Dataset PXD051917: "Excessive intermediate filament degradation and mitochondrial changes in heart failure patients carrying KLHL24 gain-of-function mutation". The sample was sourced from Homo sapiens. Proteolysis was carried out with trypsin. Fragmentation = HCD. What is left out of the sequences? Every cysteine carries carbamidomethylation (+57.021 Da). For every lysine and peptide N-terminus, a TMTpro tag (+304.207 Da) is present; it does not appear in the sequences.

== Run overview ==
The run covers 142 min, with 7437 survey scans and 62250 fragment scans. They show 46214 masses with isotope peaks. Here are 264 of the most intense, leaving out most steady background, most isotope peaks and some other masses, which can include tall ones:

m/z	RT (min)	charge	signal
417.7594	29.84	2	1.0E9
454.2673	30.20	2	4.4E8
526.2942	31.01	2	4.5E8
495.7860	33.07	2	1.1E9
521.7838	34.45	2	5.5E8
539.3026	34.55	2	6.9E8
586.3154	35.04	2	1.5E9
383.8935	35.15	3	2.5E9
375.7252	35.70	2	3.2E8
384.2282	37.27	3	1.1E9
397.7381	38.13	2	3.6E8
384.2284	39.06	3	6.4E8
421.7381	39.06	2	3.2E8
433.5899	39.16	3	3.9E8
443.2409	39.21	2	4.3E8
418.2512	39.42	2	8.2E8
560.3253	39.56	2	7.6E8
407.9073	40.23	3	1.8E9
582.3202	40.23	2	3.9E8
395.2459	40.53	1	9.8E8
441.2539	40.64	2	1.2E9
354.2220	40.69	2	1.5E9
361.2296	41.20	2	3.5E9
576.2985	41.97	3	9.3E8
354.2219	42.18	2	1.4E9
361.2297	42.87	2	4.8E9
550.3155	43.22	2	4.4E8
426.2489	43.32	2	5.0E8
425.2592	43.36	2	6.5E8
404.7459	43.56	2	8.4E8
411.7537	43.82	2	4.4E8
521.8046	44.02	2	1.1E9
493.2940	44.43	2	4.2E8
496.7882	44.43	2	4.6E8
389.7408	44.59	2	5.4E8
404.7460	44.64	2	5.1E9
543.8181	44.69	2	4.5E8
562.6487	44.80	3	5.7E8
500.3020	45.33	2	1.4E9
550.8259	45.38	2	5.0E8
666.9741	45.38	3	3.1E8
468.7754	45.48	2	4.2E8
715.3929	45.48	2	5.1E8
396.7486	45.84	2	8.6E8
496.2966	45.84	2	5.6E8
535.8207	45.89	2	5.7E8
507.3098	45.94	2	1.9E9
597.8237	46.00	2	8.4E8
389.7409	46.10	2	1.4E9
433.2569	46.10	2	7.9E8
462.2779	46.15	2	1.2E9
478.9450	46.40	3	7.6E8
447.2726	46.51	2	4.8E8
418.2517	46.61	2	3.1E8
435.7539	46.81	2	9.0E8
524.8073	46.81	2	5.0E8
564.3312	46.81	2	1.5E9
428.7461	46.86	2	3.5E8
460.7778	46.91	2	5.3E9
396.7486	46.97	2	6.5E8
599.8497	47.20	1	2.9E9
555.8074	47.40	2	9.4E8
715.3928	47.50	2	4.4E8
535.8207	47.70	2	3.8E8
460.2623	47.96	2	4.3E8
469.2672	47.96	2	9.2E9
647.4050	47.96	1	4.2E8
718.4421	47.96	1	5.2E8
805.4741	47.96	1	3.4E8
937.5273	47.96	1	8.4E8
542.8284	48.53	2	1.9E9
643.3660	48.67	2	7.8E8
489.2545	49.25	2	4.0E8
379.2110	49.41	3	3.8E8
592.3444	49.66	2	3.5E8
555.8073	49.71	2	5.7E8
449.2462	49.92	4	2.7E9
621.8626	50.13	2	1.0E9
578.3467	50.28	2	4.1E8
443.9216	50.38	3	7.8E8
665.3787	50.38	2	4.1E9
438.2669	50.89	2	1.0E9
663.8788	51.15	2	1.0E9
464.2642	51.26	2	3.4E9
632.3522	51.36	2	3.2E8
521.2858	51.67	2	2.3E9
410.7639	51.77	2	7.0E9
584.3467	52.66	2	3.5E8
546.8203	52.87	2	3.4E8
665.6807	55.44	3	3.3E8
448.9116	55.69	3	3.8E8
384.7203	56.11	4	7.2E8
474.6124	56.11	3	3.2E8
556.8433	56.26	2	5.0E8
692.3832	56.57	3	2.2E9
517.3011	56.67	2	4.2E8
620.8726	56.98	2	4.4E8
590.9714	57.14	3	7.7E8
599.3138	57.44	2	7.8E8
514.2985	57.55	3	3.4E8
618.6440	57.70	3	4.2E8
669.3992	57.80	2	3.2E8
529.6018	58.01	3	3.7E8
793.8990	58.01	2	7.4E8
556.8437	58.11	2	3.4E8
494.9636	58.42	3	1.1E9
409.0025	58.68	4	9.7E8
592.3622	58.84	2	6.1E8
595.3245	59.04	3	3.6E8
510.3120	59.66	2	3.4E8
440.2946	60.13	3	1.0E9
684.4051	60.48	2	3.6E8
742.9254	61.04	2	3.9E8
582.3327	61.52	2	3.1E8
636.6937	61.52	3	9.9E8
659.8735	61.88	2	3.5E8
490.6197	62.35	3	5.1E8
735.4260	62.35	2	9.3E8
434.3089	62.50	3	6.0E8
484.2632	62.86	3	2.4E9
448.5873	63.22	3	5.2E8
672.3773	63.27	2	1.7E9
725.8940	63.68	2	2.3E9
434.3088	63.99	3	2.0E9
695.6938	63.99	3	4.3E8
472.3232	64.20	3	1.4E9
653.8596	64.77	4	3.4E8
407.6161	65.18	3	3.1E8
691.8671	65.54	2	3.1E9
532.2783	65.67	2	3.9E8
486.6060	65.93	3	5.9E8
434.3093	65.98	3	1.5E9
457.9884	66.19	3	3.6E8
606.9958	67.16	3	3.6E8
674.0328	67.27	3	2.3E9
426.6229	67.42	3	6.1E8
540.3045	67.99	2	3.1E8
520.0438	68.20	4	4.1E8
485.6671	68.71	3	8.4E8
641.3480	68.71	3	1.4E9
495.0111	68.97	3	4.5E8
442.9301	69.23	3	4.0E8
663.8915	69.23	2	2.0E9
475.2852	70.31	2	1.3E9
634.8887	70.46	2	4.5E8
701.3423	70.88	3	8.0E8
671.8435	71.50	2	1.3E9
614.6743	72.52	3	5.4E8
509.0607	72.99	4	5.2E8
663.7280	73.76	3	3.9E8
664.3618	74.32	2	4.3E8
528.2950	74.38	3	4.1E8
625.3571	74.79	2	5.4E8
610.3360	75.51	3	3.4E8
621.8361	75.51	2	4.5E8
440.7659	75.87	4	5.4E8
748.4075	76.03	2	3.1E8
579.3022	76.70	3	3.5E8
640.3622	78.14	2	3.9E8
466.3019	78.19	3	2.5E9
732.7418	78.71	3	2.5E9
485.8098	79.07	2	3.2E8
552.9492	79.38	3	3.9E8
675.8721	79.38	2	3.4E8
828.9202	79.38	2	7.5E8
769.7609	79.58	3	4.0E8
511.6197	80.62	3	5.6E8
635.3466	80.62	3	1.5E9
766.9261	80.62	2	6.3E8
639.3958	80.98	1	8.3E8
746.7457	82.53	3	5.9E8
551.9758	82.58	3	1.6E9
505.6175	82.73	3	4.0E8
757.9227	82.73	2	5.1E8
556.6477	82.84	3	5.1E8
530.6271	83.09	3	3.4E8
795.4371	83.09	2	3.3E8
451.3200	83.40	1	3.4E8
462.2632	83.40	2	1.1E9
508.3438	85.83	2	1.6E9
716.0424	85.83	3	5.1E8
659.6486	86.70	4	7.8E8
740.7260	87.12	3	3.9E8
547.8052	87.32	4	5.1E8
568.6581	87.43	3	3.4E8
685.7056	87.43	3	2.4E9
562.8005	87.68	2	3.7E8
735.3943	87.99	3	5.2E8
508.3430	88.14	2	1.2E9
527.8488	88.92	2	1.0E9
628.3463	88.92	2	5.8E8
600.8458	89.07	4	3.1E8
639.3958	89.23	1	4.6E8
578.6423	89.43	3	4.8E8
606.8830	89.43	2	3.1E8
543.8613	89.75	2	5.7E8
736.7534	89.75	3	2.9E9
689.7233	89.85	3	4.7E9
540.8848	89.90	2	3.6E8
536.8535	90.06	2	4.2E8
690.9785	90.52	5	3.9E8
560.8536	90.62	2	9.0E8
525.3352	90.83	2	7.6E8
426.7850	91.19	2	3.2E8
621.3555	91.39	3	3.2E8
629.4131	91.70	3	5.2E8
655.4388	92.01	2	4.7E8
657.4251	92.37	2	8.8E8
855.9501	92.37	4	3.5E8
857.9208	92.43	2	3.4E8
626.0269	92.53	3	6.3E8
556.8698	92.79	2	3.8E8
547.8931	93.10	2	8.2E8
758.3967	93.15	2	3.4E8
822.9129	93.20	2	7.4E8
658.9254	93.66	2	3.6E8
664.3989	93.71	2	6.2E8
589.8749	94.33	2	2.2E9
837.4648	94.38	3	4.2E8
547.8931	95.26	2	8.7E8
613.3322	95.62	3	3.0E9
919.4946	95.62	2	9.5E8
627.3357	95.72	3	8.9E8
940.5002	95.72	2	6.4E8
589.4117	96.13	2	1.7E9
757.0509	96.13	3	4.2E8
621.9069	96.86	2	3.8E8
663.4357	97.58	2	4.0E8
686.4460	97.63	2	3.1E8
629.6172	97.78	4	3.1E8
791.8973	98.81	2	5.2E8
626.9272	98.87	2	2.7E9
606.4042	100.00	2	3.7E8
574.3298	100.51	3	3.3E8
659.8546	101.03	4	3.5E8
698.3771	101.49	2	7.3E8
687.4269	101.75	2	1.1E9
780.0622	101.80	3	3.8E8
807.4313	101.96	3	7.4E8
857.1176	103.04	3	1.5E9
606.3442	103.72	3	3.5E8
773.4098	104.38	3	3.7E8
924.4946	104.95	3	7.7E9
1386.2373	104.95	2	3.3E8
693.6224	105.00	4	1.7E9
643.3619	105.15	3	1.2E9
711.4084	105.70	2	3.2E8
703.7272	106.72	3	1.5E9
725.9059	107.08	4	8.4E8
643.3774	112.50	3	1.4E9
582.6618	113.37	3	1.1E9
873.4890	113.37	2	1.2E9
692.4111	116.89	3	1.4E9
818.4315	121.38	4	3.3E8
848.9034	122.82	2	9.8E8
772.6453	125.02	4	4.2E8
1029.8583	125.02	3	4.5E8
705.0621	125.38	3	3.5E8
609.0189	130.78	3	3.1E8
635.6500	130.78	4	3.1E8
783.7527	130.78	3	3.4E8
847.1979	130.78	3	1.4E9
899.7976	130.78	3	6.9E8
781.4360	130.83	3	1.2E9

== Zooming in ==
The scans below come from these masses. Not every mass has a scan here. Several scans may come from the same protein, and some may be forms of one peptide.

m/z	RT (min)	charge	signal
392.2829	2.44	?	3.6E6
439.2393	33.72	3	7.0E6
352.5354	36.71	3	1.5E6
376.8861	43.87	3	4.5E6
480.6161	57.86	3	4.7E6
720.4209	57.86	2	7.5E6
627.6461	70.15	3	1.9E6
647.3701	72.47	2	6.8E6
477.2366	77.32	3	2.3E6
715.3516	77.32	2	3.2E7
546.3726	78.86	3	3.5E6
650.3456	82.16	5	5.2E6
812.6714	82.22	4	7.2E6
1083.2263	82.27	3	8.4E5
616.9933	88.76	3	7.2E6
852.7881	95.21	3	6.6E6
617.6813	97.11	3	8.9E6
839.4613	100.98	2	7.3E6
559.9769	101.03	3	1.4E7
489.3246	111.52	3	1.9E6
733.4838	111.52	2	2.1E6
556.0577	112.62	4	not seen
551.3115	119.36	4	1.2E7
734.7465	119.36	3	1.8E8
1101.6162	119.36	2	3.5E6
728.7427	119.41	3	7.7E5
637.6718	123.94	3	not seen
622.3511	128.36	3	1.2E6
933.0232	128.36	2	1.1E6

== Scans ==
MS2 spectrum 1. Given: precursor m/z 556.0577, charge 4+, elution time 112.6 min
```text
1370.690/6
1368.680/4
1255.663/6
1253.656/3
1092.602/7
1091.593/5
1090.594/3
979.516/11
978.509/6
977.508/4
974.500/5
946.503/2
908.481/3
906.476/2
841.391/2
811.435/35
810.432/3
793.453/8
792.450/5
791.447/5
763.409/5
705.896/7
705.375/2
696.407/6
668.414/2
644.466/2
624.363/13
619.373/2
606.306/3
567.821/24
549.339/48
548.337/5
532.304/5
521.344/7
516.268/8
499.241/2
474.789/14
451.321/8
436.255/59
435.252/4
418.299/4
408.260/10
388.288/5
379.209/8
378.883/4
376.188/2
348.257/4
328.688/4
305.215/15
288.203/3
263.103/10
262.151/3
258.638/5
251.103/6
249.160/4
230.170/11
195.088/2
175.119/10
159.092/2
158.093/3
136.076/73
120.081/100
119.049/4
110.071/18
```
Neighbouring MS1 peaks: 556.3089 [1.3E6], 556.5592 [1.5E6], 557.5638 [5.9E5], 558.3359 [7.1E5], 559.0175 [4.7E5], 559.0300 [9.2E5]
Potential peptides:
1) MLFDYLADKHGFR: 99%
Protein: Eukaryotic translation initiation factor 3 subunit E (EIF3E, P60228)
Identified fragments: 120.081 is Imm-F; 136.076 is Imm-Y; 436.255 is b1; 549.339 is b2; 811.435 is b4; 567.821 is y7 2+; 110.071 is Imm-H; 305.215 is intact tag; 474.789 is y5 2+; 624.363 is y8 2+; 408.260 is a1; 175.119 is y1; 263.103 is int FD; 379.209 is y3; 516.268 is y4; 705.896 is y9 2+; 521.344 is a2; 696.407 is b3; 548.337 is int DK; 532.304 is y6 2+; 258.638 is y4 2+; 974.500 is b5; 763.409 is y10 2+; 378.883 is y7 3+; 158.093 is y1-NH3; 376.188 is int LFD; 946.503 is a5; 499.241 is y4-NH3; 195.088 is int HG; 619.373 is int ADK; 668.414 is a3

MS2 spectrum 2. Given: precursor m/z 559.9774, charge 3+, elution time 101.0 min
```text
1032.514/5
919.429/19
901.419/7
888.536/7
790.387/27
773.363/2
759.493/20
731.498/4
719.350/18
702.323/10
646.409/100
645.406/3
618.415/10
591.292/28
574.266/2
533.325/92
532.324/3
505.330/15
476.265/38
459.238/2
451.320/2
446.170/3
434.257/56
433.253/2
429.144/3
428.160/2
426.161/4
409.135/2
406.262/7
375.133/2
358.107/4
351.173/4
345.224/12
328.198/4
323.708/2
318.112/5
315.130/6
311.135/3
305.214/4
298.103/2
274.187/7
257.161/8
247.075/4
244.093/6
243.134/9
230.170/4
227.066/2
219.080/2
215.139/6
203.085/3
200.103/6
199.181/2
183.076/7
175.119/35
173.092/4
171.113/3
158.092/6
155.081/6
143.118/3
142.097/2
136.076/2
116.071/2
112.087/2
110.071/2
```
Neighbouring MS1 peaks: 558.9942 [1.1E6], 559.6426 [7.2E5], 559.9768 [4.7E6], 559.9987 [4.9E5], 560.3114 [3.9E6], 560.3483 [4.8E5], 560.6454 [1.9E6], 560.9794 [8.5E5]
Potential peptides:
1) EVLLEAQDMAVR: 99%
Protein: Large ribosomal subunit protein uL22m (MRPL22, Q9NWU5)
Identified fragments: 646.409 is b3; 533.325 is b2; 434.257 is b1; 476.265 is y4; 175.119 is y1; 591.292 is y5; 790.387 is y7; 759.493 is b4; 919.429 is y8; 719.350 is y6; 505.330 is a2; 345.224 is y3; 618.415 is a3; 702.323 is y6-NH3; 243.134 is int LE; 257.161 is y2-NH3; 888.536 is b5; 901.419 is y8-H2O; 406.262 is a1; 274.187 is y2; 315.130 is int AQD; 215.139 is int LE-CO; 244.093 is int QD; 158.092 is y1-NH3; 200.103 is int AQ; 318.112 is int DMA; 1032.514 is y9; 328.198 is y3-NH3; 351.173 is y6-H2O 2+; 247.075 is int DM; 305.214 is intact tag; 731.498 is a4; 171.113 is int AV; 446.170 is int AQDM; 143.118 is int AV-CO; 203.085 is int MA; 219.080 is int DM-CO; 773.363 is y7-NH3; 375.133 is int QDM; 574.266 is y5-NH3; 459.238 is y4-NH3; 112.087 is Imm-R-NH3

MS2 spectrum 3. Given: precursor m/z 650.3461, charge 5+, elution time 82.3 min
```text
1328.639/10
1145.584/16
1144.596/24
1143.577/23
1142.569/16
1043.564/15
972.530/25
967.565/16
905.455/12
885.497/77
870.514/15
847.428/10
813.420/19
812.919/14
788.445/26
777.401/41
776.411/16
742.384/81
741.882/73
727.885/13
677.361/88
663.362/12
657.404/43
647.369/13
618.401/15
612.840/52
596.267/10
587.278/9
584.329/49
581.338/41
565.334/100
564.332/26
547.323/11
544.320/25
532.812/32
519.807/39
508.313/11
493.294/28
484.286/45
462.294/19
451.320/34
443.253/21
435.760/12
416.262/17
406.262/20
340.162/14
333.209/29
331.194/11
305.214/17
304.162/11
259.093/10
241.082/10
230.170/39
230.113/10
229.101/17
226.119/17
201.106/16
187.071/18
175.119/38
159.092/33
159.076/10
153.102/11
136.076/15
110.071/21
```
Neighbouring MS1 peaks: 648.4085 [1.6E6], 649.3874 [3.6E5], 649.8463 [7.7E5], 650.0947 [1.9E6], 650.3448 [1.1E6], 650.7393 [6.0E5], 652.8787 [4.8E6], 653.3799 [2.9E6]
Potential peptides:
1) TSPGEEEGTWPQNLQQPPPPGQHK: 90%
Protein: Isoform 2 of Spectrin beta chain, erythrocytic (SPTB, P11277-2)
Identified fragments: 484.286 is y6 2+; 581.338 is y8 2+; 451.320 is y1; 159.092 is Imm-W; 532.812 is y7 2+; 493.294 is b2; 110.071 is Imm-H; 406.262 is b1; 305.214 is intact tag; 967.565 is y6; 776.411 is b5; 870.514 is y5; 340.162 is int PQN; 647.369 is b4; 435.760 is y5 2+; 905.455 is b6

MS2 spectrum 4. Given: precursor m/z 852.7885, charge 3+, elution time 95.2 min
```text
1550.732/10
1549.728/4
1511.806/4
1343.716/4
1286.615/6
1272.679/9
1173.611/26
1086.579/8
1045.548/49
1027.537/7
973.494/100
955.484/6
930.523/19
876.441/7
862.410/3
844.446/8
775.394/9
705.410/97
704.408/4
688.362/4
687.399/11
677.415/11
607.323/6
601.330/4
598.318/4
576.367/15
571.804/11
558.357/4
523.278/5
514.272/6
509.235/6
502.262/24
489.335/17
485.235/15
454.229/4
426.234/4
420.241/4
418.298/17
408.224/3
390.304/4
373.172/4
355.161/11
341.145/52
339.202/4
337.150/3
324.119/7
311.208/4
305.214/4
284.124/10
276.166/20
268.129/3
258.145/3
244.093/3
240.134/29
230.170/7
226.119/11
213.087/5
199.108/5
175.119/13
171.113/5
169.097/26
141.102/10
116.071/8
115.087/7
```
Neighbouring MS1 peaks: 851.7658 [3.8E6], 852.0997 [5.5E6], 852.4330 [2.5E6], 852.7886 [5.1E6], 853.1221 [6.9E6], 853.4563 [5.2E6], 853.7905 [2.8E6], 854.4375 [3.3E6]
Potential peptides:
1) LASEPQDPAAVSLPTSSVPETR: 99%
Protein: Mitotic-spindle organizing protein 2A (MZT2A, Q6P582) (or a close relative)
Identified fragments: 973.494 is y9; 705.410 is b4; 341.145 is int PQD; 1045.548 is b7; 240.134 is int PAA; 169.097 is int PA; 1173.611 is y11; 502.262 is y4; 276.166 is y2; 930.523 is b6; 489.335 is b2; 418.298 is b1; 576.367 is b3; 485.235 is y4-NH3; 175.119 is y1; 226.119 is int PQ; 687.399 is b4-H2O; 355.161 is int EPQ; 677.415 is a4; 284.124 is int DPA; 141.102 is int PA-CO; 775.394 is y7; 1272.679 is y12; 1086.579 is y10; 876.441 is y8; 1027.537 is b7-H2O; 955.484 is y9-H2O; 509.235 is int PQDPA; 199.108 is int PT; 171.113 is int AV; 213.087 is int DP; 601.330 is y5; 339.202 is int PAAV; 1511.806 is y15; 305.214 is intact tag; 688.362 is y6; 390.304 is a1; 558.357 is b3-H2O; 426.234 is int PAAVS; 1343.716 is y13; 373.172 is int PTSS; 244.093 is int QD; 258.145 is int AVS; 337.150 is int EPQ-H2O

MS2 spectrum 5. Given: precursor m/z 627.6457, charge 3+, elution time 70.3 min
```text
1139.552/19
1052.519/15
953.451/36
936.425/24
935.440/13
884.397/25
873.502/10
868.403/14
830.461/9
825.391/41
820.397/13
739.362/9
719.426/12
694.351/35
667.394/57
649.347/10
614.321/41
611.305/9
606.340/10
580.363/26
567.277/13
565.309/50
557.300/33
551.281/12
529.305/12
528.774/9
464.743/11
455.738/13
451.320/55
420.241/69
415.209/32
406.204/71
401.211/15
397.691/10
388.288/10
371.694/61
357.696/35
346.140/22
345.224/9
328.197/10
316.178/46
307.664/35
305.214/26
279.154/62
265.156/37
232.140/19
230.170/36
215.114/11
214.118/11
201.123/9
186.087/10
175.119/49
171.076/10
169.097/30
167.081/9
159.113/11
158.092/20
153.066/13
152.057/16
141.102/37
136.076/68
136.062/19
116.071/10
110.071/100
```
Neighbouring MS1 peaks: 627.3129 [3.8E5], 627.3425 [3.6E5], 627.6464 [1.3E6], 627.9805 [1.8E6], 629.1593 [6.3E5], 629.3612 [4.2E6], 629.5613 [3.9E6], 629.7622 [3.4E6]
Potential peptides:
1) DHGQSVQMEGYLGR: 99%
Protein: Isoform 2 of Spectrin beta chain, erythrocytic (SPTB, P11277-2)
Identified fragments: 110.071 is Imm-H; 406.204 is b5-H2O 2+; 420.241 is b1; 136.076 is Imm-Y; 279.154 is b2 2+; 371.694 is b4 2+; 565.309 is y5; 175.119 is y1; 825.391 is y7; 614.321 is b3; 953.451 is y8; 307.664 is b3 2+; 694.351 is y6; 557.300 is b2; 415.209 is b5 2+; 305.214 is intact tag; 936.425 is y8-NH3; 158.092 is y1-NH3; 232.140 is y2; 1139.552 is y10; 1052.519 is y9; 935.440 is y8-H2O; 455.738 is b6-H2O 2+; 529.305 is a2; 464.743 is b6 2+; 215.114 is y2-NH3; 186.087 is int GQ; 328.197 is y3-NH3; 345.224 is y3; 528.774 is b7 2+

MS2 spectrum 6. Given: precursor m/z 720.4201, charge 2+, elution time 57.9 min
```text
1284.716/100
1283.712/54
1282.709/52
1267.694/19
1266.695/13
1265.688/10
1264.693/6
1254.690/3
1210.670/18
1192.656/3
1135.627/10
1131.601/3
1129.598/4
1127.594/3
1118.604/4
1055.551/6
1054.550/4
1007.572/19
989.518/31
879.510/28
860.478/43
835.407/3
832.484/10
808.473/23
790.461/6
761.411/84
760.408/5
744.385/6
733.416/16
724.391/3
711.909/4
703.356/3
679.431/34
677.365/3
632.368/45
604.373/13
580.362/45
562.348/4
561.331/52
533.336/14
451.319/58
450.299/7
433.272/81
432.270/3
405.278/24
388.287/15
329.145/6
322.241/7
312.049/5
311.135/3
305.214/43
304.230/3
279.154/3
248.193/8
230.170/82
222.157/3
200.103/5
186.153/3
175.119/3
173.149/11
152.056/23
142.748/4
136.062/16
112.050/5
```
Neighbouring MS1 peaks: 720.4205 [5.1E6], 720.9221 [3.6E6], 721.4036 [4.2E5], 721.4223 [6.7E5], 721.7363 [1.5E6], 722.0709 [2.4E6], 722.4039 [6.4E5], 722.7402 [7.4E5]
Potential peptides:
1) QQAEVEK: 99%
Protein: ATP-dependent clpX-like chaperone, mitochondrial (CLPX, O76031)
Identified fragments: 761.411 is b4; 433.272 is b1; 451.319 is y1; 561.331 is b2; 632.368 is b3; 580.362 is y2; 860.478 is b5; 305.214 is intact tag; 679.431 is y3; 989.518 is b6; 879.510 is y5; 405.278 is a1; 808.473 is y4; 1007.572 is y6; 733.416 is a4; 533.336 is a2; 604.373 is a3; 832.484 is a5; 790.461 is y4-H2O; 744.385 is b4-NH3; 329.145 is int QAE; 200.103 is int QA; 562.348 is y2-H2O; 711.909 is prec-NH3 2+; 311.135 is int QAE-H2O

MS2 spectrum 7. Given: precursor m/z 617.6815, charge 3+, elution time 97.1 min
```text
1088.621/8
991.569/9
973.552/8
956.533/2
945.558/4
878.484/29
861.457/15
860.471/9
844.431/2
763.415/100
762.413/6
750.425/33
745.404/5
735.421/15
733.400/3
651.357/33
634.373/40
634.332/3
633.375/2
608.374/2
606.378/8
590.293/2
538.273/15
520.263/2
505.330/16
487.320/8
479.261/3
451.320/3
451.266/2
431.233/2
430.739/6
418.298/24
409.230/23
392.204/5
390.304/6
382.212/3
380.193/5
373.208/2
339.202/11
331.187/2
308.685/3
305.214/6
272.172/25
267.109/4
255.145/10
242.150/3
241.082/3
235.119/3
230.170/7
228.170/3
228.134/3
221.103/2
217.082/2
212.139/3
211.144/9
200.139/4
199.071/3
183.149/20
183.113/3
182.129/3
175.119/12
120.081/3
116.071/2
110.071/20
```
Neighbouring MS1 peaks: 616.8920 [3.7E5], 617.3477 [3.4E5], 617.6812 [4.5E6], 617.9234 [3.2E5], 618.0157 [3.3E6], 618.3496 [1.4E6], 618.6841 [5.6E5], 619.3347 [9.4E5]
Potential peptides:
1) LSEEPLQVLEHPR: 99%
Protein: Endoplasmic reticulum aminopeptidase 1 (ERAP1, Q9NZ08)
Identified fragments: 763.415 is b4; 634.373 is b3; 750.425 is y6; 651.357 is y5; 878.484 is y7; 272.172 is y2; 418.298 is b1; 409.230 is y3; 183.149 is int PL-CO; 110.071 is Imm-H; 505.330 is b2; 735.421 is a4; 861.457 is y7-NH3; 538.273 is y4; 175.119 is y1; 339.202 is int PLQ; 255.145 is y2-NH3; 211.144 is int PL; 991.569 is y8; 860.471 is b5; 606.378 is a3; 973.552 is b6; 487.320 is b2-H2O; 1088.621 is y9; 305.214 is intact tag; 390.304 is a1; 430.739 is y7-H2O 2+; 392.204 is y3-NH3; 745.404 is b4-H2O; 380.193 is int LEH; 945.558 is a6; 200.139 is int QV-CO; 267.109 is int EH; 199.071 is int SE-H2O; 242.150 is int LQ; 235.119 is int HP; 228.134 is int QV; 733.400 is y6-NH3; 634.332 is y5-NH3; 479.261 is int VLEH; 217.082 is int SE; 431.233 is y7-NH3 2+; 520.263 is y4-H2O

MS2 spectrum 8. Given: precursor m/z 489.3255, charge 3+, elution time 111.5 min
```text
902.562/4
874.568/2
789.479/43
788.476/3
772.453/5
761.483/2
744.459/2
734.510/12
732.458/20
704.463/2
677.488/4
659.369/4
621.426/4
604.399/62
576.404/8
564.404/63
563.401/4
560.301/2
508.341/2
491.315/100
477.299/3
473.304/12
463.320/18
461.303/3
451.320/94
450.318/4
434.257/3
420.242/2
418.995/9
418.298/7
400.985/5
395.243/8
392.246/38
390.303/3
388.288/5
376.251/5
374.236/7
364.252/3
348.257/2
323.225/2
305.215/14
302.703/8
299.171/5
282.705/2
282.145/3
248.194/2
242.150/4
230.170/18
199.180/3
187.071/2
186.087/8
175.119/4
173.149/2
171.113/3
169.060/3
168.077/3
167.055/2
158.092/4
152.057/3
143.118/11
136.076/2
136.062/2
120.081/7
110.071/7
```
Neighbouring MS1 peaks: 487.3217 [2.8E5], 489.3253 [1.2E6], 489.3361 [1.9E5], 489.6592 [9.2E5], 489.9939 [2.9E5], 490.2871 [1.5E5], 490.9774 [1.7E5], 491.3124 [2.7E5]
Potential peptides:
1) SVLQGLLK: 99%
Protein: Zinc finger MIZ domain-containing protein 1 (ZMIZ1, Q9ULJ6) (or a close relative)
Identified fragments: 491.315 is b2; 451.320 is y1; 564.404 is y2; 604.399 is b3; 789.479 is b5; 392.246 is b1; 732.458 is b4; 463.320 is a2; 305.215 is intact tag; 473.304 is b2-H2O; 734.510 is y4; 143.118 is int GL-CO; 576.404 is a3; 186.087 is int QG; 772.453 is b5-NH3; 299.171 is int LQG; 677.488 is y3; 158.092 is int QG-CO; 242.150 is int LQ; 902.562 is b6; 364.252 is a1; 171.113 is int GL; 704.463 is a4; 761.483 is a5; 282.705 is y2 2+; 874.568 is a6

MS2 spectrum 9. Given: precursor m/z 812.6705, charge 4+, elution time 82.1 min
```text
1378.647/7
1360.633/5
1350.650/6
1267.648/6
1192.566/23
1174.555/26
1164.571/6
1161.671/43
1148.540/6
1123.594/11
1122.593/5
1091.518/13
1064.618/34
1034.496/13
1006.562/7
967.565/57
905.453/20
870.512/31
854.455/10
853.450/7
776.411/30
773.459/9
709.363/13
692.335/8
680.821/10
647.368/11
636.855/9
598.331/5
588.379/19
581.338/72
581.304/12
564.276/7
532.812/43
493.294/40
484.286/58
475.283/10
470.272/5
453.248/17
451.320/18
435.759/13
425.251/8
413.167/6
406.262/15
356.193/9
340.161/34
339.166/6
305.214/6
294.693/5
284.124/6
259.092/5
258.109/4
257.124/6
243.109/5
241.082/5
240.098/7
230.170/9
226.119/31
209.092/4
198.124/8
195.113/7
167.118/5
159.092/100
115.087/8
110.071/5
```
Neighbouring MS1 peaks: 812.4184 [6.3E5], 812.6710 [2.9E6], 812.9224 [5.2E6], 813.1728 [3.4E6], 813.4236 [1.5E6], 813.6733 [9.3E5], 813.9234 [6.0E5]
Same neutral mass as scan 3, at another charge and at about the same time. Recurring here: that scan's b6, y1, y5, y5 2+, y6, y6 2+, y7 2+ and y8 2+.
Potential peptides:
1) TSPGEEEGTWPQNLQQPPPPGQHK: 99%
Protein: Isoform 2 of Spectrin beta chain, erythrocytic (SPTB, P11277-2)
Identified fragments: 159.092 is Imm-W; 581.338 is y8 2+; 484.286 is y6 2+; 967.565 is y6; 532.812 is y7 2+; 1161.671 is y8; 493.294 is b2; 1064.618 is y7; 340.161 is int PQN; 226.119 is int PQ; 870.512 is y5; 776.411 is b5; 1174.555 is b9-H2O; 1192.566 is b9; 905.453 is b6; 588.379 is y2; 451.320 is y1; 453.248 is int PQNL; 406.262 is b1; 1034.496 is b7; 435.759 is y5 2+; 1091.518 is b8; 709.363 is int PQNLQQ; 581.304 is int PQNLQ; 647.368 is b4; 475.283 is b2-H2O; 636.855 is y9-NH3 2+; 356.193 is int QNL; 773.459 is y4; 198.124 is int PQ-CO; 195.113 is int PP; 1378.647 is b10; 284.124 is int PGE; 305.214 is intact tag; 1164.571 is a9; 1350.650 is a10; 257.124 is int QQ; 413.167 is int PGEE; 259.092 is int EE; 1360.633 is b10-H2O; 110.071 is Imm-H; 241.082 is int EE-H2O; 167.118 is int PP-CO; 243.109 is int QN; 294.693 is y2 2+

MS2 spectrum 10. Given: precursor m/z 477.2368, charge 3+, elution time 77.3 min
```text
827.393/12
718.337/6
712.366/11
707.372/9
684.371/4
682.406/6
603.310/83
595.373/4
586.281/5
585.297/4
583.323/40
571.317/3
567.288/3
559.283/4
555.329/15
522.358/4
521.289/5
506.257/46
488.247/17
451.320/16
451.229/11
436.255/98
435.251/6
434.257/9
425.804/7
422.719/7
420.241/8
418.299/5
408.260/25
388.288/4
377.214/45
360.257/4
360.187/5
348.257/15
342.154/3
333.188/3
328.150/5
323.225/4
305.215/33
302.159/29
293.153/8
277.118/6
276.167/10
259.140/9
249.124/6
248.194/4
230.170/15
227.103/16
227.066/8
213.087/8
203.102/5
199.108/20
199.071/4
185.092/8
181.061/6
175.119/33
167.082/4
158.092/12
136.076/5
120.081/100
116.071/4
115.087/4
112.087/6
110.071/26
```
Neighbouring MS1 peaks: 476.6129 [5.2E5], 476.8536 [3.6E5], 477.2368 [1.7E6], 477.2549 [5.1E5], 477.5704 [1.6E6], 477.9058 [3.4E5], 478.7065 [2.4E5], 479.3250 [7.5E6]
Potential peptides:
1) MFEDPETTR: 99%
Protein: Eukaryotic translation initiation factor 3 subunit E (EIF3E, P60228)
Identified fragments: 120.081 is Imm-F; 436.255 is b1; 603.310 is y5; 506.257 is y4; 377.214 is y3; 583.323 is b2; 305.215 is intact tag; 175.119 is y1; 302.159 is y5 2+; 408.260 is a1; 199.108 is int PE-CO; 488.247 is y4-H2O; 227.103 is int PE; 555.329 is a2; 158.092 is y1-NH3; 827.393 is b4; 712.366 is b3; 276.167 is y2; 259.140 is y2-NH3; 213.087 is int DP; 293.153 is y5-H2O 2+; 185.092 is int DP-CO; 249.124 is int FE-CO; 277.118 is int FE; 112.087 is Imm-R-NH3; 718.337 is y6; 586.281 is y5-NH3; 203.102 is int TT; 328.150 is int PET; 360.187 is y3-NH3; 684.371 is a3; 585.297 is y5-H2O

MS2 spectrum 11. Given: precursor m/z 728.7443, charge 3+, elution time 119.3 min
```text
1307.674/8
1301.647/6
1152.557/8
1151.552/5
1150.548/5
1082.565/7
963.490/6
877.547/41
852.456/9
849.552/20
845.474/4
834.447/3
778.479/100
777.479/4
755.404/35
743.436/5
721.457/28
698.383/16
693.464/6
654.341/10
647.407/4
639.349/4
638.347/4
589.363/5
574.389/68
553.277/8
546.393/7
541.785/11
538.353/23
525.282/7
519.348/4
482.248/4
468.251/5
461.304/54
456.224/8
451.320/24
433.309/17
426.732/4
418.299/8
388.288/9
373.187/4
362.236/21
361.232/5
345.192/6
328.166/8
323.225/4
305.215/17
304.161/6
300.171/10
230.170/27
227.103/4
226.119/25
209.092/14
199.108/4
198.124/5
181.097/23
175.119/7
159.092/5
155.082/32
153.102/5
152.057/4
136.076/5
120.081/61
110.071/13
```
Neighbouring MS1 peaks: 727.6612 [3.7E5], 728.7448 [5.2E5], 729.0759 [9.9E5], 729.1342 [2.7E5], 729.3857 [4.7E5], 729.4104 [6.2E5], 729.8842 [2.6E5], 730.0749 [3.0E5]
Potential peptides:
1) GVLFGVPGAFT[Dehydrated]PGCSK: 90%
Protein: Peroxiredoxin-5, mitochondrial (PRDX5, P30044)
Identified fragments: 778.479 is b5; 574.389 is b3; 120.081 is Imm-F; 461.304 is b2; 877.547 is b6; 755.404 is y4; 155.082 is int PG; 721.457 is b4; 226.119 is int PGA; 451.320 is y1; 181.097 is int T[Dehydrated]P; 538.353 is y2; 362.236 is b1; 849.552 is a6; 433.309 is a2; 305.215 is intact tag; 698.383 is y3; 541.785 is y7 2+; 654.341 is y10 2+; 852.456 is y5; 1307.674 is y10; 456.224 is int PGAFT[Dehydrated]; 553.277 is int PGAFT[Dehydrated]P; 328.166 is int FT[Dehydrated]P; 546.393 is a3; 1082.565 is y7; 693.464 is a4; 468.251 is y6 2+; 153.102 is int T[Dehydrated]P-CO; 426.732 is y5 2+; 373.187 is int PGAF; 834.447 is y5-H2O

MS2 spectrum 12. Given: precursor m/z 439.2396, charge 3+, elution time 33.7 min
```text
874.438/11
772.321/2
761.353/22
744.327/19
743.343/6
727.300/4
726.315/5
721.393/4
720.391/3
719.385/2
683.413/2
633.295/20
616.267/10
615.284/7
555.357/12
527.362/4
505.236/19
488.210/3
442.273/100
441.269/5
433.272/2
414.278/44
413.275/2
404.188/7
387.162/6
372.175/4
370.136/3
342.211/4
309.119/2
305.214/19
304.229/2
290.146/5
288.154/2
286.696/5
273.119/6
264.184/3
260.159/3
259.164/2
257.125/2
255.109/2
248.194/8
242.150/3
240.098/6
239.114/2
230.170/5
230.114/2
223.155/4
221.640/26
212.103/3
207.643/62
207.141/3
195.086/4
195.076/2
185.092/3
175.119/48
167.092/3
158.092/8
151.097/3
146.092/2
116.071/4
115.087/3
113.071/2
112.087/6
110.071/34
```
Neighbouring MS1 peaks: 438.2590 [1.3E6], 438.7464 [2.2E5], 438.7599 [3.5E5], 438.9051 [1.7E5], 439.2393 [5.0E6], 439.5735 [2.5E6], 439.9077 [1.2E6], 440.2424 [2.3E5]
Potential peptides:
1) HIQQTNDR: 99%
Protein: Zinc finger MIZ domain-containing protein 1 (ZMIZ1, Q9ULJ6)
Identified fragments: 442.273 is b1; 175.119 is y1; 414.278 is a1; 110.071 is Imm-H; 221.640 is b1 2+; 761.353 is y6; 633.295 is y5; 505.236 is y4; 305.214 is intact tag; 744.327 is y6-NH3; 555.357 is b2; 874.438 is y7; 616.267 is y5-NH3; 158.092 is y1-NH3; 404.188 is y3; 615.284 is y5-H2O; 387.162 is y3-NH3; 112.087 is Imm-R-NH3; 273.119 is y2-NH3; 743.343 is y6-H2O; 290.146 is y2; 372.175 is y6-H2O 2+; 527.362 is a2; 342.211 is b3 2+; 488.210 is y4-NH3; 212.103 is int QT-H2O; 242.150 is int IQ; 257.125 is int QQ; 683.413 is b3; 230.114 is int QT

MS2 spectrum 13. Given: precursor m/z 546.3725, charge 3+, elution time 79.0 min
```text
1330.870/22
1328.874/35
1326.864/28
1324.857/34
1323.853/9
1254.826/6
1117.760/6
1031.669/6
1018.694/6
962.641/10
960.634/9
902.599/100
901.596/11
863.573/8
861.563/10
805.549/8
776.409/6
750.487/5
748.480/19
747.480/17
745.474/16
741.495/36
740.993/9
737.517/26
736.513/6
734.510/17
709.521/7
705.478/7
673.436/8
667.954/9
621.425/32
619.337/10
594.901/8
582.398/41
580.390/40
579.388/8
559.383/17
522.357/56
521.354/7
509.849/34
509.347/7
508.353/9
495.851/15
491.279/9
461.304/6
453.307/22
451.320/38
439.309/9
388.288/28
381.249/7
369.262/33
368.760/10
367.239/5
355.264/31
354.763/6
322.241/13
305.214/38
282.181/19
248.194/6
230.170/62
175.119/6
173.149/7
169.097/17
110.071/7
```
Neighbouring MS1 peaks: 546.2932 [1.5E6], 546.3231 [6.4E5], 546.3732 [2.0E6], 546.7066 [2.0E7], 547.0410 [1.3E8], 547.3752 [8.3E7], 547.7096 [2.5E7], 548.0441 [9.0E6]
Potential peptides:
1) KPALAPK: 40%
2) KPAIAPK: 40%
The sequence fits with Ile and with Leu.
Protein: Capping protein-inhibiting regulator of actin dynamics (CRACD, Q6ZU35) (or a close relative), if the peptide is right
Identified fragments, taking the likeliest candidate: 451.320 is y1; 305.214 is intact tag; 509.849 is b4 2+; 369.262 is b1 2+; 737.517 is b1; 453.307 is b3 2+; 709.521 is a1; 1018.694 is b4

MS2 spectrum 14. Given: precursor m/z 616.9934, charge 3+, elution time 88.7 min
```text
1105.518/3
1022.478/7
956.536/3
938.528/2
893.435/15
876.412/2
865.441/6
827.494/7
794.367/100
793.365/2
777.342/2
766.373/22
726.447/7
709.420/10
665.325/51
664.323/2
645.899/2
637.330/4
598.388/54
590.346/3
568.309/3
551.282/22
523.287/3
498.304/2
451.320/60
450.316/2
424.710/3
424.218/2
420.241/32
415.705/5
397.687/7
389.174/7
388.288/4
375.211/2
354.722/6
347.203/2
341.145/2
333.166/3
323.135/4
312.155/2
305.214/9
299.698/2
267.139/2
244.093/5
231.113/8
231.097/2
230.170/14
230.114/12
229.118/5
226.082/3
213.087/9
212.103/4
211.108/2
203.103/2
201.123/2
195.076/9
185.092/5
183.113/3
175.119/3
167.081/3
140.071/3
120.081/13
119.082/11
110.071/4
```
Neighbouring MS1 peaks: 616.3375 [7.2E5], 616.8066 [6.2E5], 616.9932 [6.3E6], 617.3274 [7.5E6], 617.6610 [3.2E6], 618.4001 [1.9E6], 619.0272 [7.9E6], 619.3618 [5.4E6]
Potential peptides:
1) DMNEVETQFK: 99%
Protein: Endoplasmic reticulum aminopeptidase 1 (ERAP1, Q9NZ08)
Identified fragments: 794.367 is b4; 451.320 is y1; 598.388 is y2; 665.325 is b3; 420.241 is b1; 766.373 is a4; 551.282 is b2; 893.435 is b5; 120.081 is Imm-F; 230.114 is int TQ; 709.420 is y3-NH3; 213.087 is int ET-H2O; 305.214 is intact tag; 1022.478 is b6; 827.494 is y4; 726.447 is y3; 865.441 is a5; 229.118 is int EV; 244.093 is int NE; 637.330 is a3; 212.103 is int TQ-H2O; 523.287 is a2; 956.536 is y5; 226.082 is int NE-H2O; 1105.518 is b7-H2O; 203.103 is int ET-CO; 201.123 is int EV-CO; 777.342 is b4-NH3; 299.698 is y2 2+; 231.097 is int ET; 876.412 is b5-NH3; 938.528 is y5-H2O; 211.108 is int EV-H2O

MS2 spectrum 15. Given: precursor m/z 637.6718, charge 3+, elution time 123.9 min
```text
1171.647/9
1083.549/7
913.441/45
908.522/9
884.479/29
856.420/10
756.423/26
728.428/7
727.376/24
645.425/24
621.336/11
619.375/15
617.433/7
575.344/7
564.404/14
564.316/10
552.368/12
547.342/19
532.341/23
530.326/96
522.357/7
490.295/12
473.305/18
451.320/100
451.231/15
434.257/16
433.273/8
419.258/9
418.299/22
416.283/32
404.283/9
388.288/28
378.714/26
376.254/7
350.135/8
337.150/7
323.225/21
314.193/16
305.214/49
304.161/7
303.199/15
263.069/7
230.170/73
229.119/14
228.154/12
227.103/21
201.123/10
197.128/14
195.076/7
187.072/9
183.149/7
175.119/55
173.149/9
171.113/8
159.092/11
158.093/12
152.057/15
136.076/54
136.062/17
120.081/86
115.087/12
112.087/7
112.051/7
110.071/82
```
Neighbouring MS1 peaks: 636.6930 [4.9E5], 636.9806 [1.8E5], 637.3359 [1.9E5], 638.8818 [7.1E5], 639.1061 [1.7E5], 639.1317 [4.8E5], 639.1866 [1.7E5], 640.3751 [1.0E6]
Potential peptides: not identified

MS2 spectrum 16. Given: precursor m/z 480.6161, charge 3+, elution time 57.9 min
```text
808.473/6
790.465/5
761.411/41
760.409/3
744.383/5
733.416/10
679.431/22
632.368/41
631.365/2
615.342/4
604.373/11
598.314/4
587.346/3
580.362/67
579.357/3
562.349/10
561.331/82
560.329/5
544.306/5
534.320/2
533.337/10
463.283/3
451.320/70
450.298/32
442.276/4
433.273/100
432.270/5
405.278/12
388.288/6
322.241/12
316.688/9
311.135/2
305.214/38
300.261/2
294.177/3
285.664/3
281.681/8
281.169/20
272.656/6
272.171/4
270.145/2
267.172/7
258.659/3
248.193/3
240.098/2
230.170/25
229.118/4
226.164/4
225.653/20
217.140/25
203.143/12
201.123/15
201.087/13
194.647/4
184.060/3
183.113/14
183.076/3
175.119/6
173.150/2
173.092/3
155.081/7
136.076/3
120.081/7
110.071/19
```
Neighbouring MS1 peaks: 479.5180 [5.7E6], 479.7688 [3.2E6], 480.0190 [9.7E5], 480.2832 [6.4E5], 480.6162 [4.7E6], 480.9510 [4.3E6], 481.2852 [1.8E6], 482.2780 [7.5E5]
Same neutral mass as scan 6, at another charge and at about the same time. The peaks in common include that scan's b1, b2, b3, b4, y1, y2, y3 and y4.
Potential peptides:
1) QQAEVEK: 99%
Protein: ATP-dependent clpX-like chaperone, mitochondrial (CLPX, O76031)
Identified fragments: 433.273 is b1; 561.331 is b2; 451.320 is y1; 580.362 is y2; 632.368 is b3; 761.411 is b4; 305.214 is intact tag; 679.431 is y3; 201.123 is int EV-CO; 201.087 is int AE; 405.278 is a1; 604.373 is a3; 562.349 is y2-H2O; 733.416 is a4; 533.337 is a2; 281.681 is y2-H2O 2+; 808.473 is y4; 744.383 is b4-NH3; 790.465 is y4-H2O; 544.306 is b2-NH3; 226.164 is y1 2+; 229.118 is int EV; 615.342 is b3-NH3; 183.076 is int AE-H2O; 173.092 is int AE-CO

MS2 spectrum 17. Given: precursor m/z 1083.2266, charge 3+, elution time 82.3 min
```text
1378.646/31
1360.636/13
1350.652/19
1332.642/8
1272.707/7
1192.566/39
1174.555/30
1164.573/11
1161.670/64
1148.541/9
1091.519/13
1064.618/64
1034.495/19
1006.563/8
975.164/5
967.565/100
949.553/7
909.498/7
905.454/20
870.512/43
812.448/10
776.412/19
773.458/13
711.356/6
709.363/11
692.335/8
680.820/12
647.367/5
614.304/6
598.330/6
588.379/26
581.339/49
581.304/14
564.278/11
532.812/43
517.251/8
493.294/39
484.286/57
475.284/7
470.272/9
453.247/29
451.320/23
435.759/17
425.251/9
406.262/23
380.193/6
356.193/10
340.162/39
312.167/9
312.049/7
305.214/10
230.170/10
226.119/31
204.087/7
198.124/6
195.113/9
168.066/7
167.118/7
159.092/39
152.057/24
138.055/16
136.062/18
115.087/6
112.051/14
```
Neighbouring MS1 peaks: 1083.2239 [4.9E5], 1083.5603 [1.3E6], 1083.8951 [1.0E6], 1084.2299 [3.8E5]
The same neutral mass as scan 9, at another charge and at about the same time. The peaks in common include that scan's y5, y5 2+, y6, y6 2+, y7, y7 2+, y8 and y8 2+.
Potential peptides:
1) TSPGEEEGTWPQNLQQPPPPGQHK: 99%
Protein: Isoform 2 of Spectrin beta chain, erythrocytic (SPTB, P11277-2)
Identified fragments: 967.565 is y6; 1161.670 is y8; 1064.618 is y7; 484.286 is y6 2+; 581.339 is y8 2+; 532.812 is y7 2+; 870.512 is y5; 159.092 is Imm-W; 340.162 is int PQN; 1192.566 is b9; 493.294 is b2; 1378.646 is b10; 226.119 is int PQ; 1174.555 is b9-H2O; 453.247 is int PQNL; 588.379 is y2; 451.320 is y1; 406.262 is b1; 905.454 is b6; 1350.652 is a10; 1034.495 is b7; 776.412 is b5; 435.759 is y5 2+; 581.304 is int PQNLQ; 1360.636 is b10-H2O; 773.458 is y4; 1091.519 is b8; 709.363 is int PQNLQQ; 1164.573 is a9; 356.193 is int QNL; 305.214 is intact tag; 195.113 is int PP; 517.251 is int PPGQH; 167.118 is int PP-CO; 475.284 is b2-H2O; 1272.707 is y9-NH3; 198.124 is int PQ-CO; 614.304 is int PPPGQH; 380.193 is int PPGQ; 647.367 is b4

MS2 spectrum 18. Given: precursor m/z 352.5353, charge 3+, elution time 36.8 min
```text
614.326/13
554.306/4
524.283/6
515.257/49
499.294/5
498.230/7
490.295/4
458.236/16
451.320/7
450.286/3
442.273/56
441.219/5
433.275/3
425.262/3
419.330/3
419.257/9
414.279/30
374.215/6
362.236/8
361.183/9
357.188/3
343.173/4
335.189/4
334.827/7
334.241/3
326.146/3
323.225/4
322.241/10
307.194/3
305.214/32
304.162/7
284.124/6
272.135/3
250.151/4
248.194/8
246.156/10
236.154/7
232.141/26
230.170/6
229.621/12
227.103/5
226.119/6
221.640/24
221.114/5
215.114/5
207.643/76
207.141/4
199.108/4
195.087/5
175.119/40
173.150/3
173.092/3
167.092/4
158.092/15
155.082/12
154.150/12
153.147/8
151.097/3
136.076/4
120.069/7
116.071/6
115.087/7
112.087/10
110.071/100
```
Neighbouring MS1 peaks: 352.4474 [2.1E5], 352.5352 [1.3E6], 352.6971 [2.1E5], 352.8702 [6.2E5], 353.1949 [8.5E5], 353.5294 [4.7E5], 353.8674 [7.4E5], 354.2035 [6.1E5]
Potential peptides:
1) HVGPEGR: 99%
Protein: TBC1 domain family member 17 (TBC1D17, Q9HA65)
Identified fragments: 110.071 is Imm-H; 442.273 is b1; 515.257 is y5; 175.119 is y1; 305.214 is intact tag; 414.279 is a1; 232.141 is y2; 221.640 is b1 2+; 458.236 is y4; 158.092 is y1-NH3; 614.326 is y6; 229.621 is y4 2+; 155.082 is int GP; 112.087 is Imm-R-NH3; 361.183 is y3; 498.230 is y5-NH3; 284.124 is int GPE; 215.114 is y2-NH3; 227.103 is int PE; 199.108 is int PE-CO; 343.173 is y3-H2O

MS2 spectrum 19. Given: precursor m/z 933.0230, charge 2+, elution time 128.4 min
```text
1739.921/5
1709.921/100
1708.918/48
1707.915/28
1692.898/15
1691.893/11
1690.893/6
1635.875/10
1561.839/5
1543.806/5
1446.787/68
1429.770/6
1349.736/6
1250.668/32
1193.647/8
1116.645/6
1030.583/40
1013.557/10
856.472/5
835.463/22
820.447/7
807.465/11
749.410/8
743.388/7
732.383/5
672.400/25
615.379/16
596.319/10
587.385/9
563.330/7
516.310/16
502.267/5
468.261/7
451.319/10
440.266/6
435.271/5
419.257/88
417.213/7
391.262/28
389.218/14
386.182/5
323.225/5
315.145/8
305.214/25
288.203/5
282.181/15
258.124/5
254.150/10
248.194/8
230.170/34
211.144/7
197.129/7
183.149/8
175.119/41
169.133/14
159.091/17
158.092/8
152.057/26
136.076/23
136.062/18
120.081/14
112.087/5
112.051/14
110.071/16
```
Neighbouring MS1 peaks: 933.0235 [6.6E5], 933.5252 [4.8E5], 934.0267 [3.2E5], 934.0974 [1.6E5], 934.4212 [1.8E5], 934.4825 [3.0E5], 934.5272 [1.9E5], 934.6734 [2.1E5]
Potential peptides:
1) NPVGYPLAWQFLR: 99%
Protein: Endoplasmic reticulum aminopeptidase 1 (ERAP1, Q9NZ08)
Identified fragments: 419.257 is b1; 1446.787 is y12; 175.119 is y1; 1030.583 is y8; 1250.668 is y10; 391.262 is a1; 672.400 is b4; 305.214 is intact tag; 136.076 is Imm-Y; 835.463 is b5; 159.091 is Imm-W; 516.310 is b2; 615.379 is b3; 282.181 is int PLA; 120.081 is Imm-F; 169.133 is int PV-CO; 389.218 is int QFL; 807.465 is a5; 596.319 is int PLAWQ; 254.150 is int PVG; 1013.557 is y8-NH3; 587.385 is a3; 158.092 is y1-NH3; 315.145 is int WQ; 1193.647 is y9; 183.149 is int PL-CO; 749.410 is y5; 197.129 is int PV; 563.330 is y4; 417.213 is int PVGY; 820.447 is y6; 211.144 is int PL; 743.388 is int PLAWQF; 468.261 is int PLAW; 1429.770 is y12-NH3; 1349.736 is y11; 1116.645 is b8; 435.271 is y3; 258.124 is int AW; 732.383 is y5-NH3; 386.182 is int AWQ; 288.203 is y2; 112.087 is Imm-R-NH3

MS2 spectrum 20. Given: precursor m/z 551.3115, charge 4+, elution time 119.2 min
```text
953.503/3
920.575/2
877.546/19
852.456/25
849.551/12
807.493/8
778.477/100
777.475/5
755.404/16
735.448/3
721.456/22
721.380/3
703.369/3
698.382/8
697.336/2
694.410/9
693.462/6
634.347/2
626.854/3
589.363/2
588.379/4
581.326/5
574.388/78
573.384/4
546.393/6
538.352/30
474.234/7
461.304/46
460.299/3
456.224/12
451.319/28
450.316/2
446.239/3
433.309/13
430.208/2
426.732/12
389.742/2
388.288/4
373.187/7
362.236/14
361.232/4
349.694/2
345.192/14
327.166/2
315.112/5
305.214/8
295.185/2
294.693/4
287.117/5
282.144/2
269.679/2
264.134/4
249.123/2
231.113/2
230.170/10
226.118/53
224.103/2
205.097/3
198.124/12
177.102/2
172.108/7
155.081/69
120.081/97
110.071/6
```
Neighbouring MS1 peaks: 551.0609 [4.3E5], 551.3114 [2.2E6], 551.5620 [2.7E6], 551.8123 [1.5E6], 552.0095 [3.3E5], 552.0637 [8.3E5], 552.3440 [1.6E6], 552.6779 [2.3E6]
Compared with scan 11, the neutral mass is about 18.01 Da heavier. Recurring here: that scan's b5, b6, y1, y2, y3, y4, y5 and y5 2+.
Potential peptides:
1) GVLFGVPGAFTPGCSK: 99%
Protein: Peroxiredoxin-5, mitochondrial (PRDX5, P30044)
Identified fragments: 778.477 is b5; 120.081 is Imm-F; 574.388 is b3; 155.081 is int PG; 226.118 is int PGA; 461.304 is b2; 538.352 is y2; 451.319 is y1; 852.456 is y5; 721.456 is b4; 877.546 is b6; 755.404 is y4; 362.236 is b1; 433.309 is a2; 426.732 is y5 2+; 849.551 is a6; 698.382 is y3; 305.214 is intact tag; 373.187 is int PGAF; 474.234 is int PGAFT; 546.393 is a3; 693.462 is a4; 315.112 is int PGC; 205.097 is int FG; 953.503 is y6; 349.694 is y3 2+; 269.679 is y2 2+; 231.113 is int FT-H2O; 249.123 is int FT; 177.102 is int FG-CO

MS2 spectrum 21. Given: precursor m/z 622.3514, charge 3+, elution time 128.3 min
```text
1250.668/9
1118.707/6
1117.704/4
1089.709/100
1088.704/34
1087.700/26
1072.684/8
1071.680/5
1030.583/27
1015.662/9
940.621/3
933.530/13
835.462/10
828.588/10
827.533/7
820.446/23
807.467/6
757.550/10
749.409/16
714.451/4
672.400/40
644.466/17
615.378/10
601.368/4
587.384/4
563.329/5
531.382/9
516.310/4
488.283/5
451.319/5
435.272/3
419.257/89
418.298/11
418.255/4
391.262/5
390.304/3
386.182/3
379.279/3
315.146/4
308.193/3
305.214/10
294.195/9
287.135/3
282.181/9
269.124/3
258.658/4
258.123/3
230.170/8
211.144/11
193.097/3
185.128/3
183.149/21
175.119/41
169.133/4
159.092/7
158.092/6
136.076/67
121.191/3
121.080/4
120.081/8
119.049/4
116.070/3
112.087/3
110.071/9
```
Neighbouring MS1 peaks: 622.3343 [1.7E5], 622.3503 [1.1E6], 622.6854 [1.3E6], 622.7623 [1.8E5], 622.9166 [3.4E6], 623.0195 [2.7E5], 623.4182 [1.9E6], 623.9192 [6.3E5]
Same neutral mass as scan 19, in a different charge state and at about the same time. Recurring here: that scan's b5, y1, y3, y4, y5, y6, y8 and y10.
Potential peptides:
1) NPVGYPLAWQFLR: 99%
Protein: Endoplasmic reticulum aminopeptidase 1 (ERAP1, Q9NZ08)
Identified fragments: 419.257 is b1; 136.076 is Imm-Y; 175.119 is y1; 672.400 is b4; 1030.583 is y8; 820.446 is y6; 183.149 is int PL-CO; 749.409 is y5; 933.530 is y7; 211.144 is int PL; 615.378 is b3; 305.214 is intact tag; 835.462 is b5; 1250.668 is y10; 282.181 is int PLA; 120.081 is Imm-F; 159.092 is Imm-W; 807.467 is a5; 158.092 is y1-NH3; 391.262 is a1; 563.329 is y4; 516.310 is b2; 587.384 is a3; 315.146 is int WQ; 435.272 is y3; 386.182 is int AWQ; 258.123 is int AW; 185.128 is int LA; 112.087 is Imm-R-NH3
Probably mixed in: LLILALER (2+, m/z 622.92): 488.283 is y4; 531.382 is b2; 601.368 is y5; 644.466 is b3; 714.451 is y6; 757.550 is b4; 827.533 is y7; 828.588 is b5

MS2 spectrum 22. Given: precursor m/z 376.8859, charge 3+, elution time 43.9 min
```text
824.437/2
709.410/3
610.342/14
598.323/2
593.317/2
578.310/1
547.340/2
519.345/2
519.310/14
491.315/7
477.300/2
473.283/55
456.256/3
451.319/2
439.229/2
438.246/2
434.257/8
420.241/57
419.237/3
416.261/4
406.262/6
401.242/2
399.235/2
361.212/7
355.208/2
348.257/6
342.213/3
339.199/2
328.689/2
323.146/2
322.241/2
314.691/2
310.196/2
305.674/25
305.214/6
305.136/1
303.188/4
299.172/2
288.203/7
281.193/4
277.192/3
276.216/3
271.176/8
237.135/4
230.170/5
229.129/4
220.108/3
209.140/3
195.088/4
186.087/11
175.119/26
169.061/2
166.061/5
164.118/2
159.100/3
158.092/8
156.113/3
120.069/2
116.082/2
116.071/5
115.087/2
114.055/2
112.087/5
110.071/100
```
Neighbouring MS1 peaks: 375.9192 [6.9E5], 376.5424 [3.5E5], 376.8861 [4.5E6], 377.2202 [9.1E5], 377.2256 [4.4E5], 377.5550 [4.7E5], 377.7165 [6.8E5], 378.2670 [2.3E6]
Potential peptides:
1) DVHGQLR: 99%
Protein: Elongator complex protein 6 (ELP6, Q0PNE2)
Identified fragments: 110.071 is Imm-H; 420.241 is b1; 473.283 is y4; 175.119 is y1; 305.674 is y5 2+; 519.310 is b2; 610.342 is y5; 186.087 is int GQ; 158.092 is y1-NH3; 271.176 is y2-NH3; 491.315 is a2; 288.203 is y2; 305.214 is intact tag; 112.087 is Imm-R-NH3; 416.261 is y3; 237.135 is int VH; 195.088 is int HG; 456.256 is y4-NH3; 709.410 is y6; 209.140 is int VH-CO; 323.146 is int HGQ; 593.317 is y5-NH3; 328.689 is b3 2+; 355.208 is y6 2+; 399.235 is y3-NH3; 299.172 is int GQL

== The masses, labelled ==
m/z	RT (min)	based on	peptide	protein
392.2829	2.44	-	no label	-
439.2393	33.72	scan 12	HIQQTNDR	ZMIZ1
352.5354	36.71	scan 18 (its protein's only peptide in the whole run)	HVGPEGR	TBC1D17 (rests on one peptide)
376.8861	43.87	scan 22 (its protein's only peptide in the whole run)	DVHGQLR	ELP6 (rests on one peptide)
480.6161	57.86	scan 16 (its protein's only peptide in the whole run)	QQAEVEK	CLPX (rests on one peptide)
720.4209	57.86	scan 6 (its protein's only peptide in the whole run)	QQAEVEK	CLPX (rests on one peptide)
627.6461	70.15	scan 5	DHGQSVQMEGYLGR	SPTB
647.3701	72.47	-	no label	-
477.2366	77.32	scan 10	MFEDPETTR	EIF3E
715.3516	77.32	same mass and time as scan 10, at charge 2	MFEDPETTR	EIF3E
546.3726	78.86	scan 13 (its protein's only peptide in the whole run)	KPALAPK (only a guess)	CRACD (or a close relative), if the peptide is right (rests on one peptide)
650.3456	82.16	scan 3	TSPGEEEGTWPQNLQQPPPPGQHK	SPTB
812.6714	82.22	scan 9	TSPGEEEGTWPQNLQQPPPPGQHK	SPTB
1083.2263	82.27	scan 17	TSPGEEEGTWPQNLQQPPPPGQHK	SPTB
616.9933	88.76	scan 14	DMNEVETQFK	ERAP1
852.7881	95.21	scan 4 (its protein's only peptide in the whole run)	LASEPQDPAAVSLPTSSVPETR	MZT2A (or a close relative) (rests on one peptide)
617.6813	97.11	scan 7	LSEEPLQVLEHPR	ERAP1
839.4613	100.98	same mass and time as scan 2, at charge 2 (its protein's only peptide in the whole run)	EVLLEAQDMAVR	MRPL22 (rests on one peptide)
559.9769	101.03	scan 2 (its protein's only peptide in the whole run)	EVLLEAQDMAVR	MRPL22 (rests on one peptide)
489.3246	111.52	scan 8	SVLQGLLK	ZMIZ1 (or a close relative)
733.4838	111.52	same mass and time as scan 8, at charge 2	SVLQGLLK	ZMIZ1 (or a close relative)
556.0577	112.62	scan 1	MLFDYLADKHGFR	EIF3E
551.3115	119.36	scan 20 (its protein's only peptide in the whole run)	GVLFGVPGAFTPGCSK	PRDX5 (rests on one peptide)
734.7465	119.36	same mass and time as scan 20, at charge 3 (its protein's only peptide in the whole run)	GVLFGVPGAFTPGCSK	PRDX5 (rests on one peptide)
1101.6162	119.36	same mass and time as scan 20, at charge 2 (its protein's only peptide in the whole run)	GVLFGVPGAFTPGCSK	PRDX5 (rests on one peptide)
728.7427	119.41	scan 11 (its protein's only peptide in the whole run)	GVLFGVPGAFT[Dehydrated]PGCSK	PRDX5 (rests on one peptide)
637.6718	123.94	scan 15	no label	-
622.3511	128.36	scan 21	NPVGYPLAWQFLR	ERAP1
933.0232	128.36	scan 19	NPVGYPLAWQFLR	ERAP1

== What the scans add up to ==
- Scans 1 and 10: 2 peptides of Eukaryotic translation initiation factor 3 subunit E (EIF3E, P60228). These scans cover residues 94-102 and 112-124 of its 445 residues.
- Scans 3, 5, 9 and 17: 2 peptides of Isoform 2 of Spectrin beta chain, erythrocytic (SPTB, P11277-2). These scans cover residues 2113-2136 and 2174-2187 of its 2328 residues.
- Scans 7, 14, 19 and 21: 3 peptides of Endoplasmic reticulum aminopeptidase 1 (ERAP1, Q9NZ08). These scans cover residues 115-127, 691-700 and 842-854 of its 941 residues.
- Scans 8 and 12: 2 peptides of Zinc finger MIZ domain-containing protein 1 (ZMIZ1, Q9ULJ6). These scans cover residues 7-14 and 689-696 of its 1067 residues. 1 of the peptides could also come from a close relative.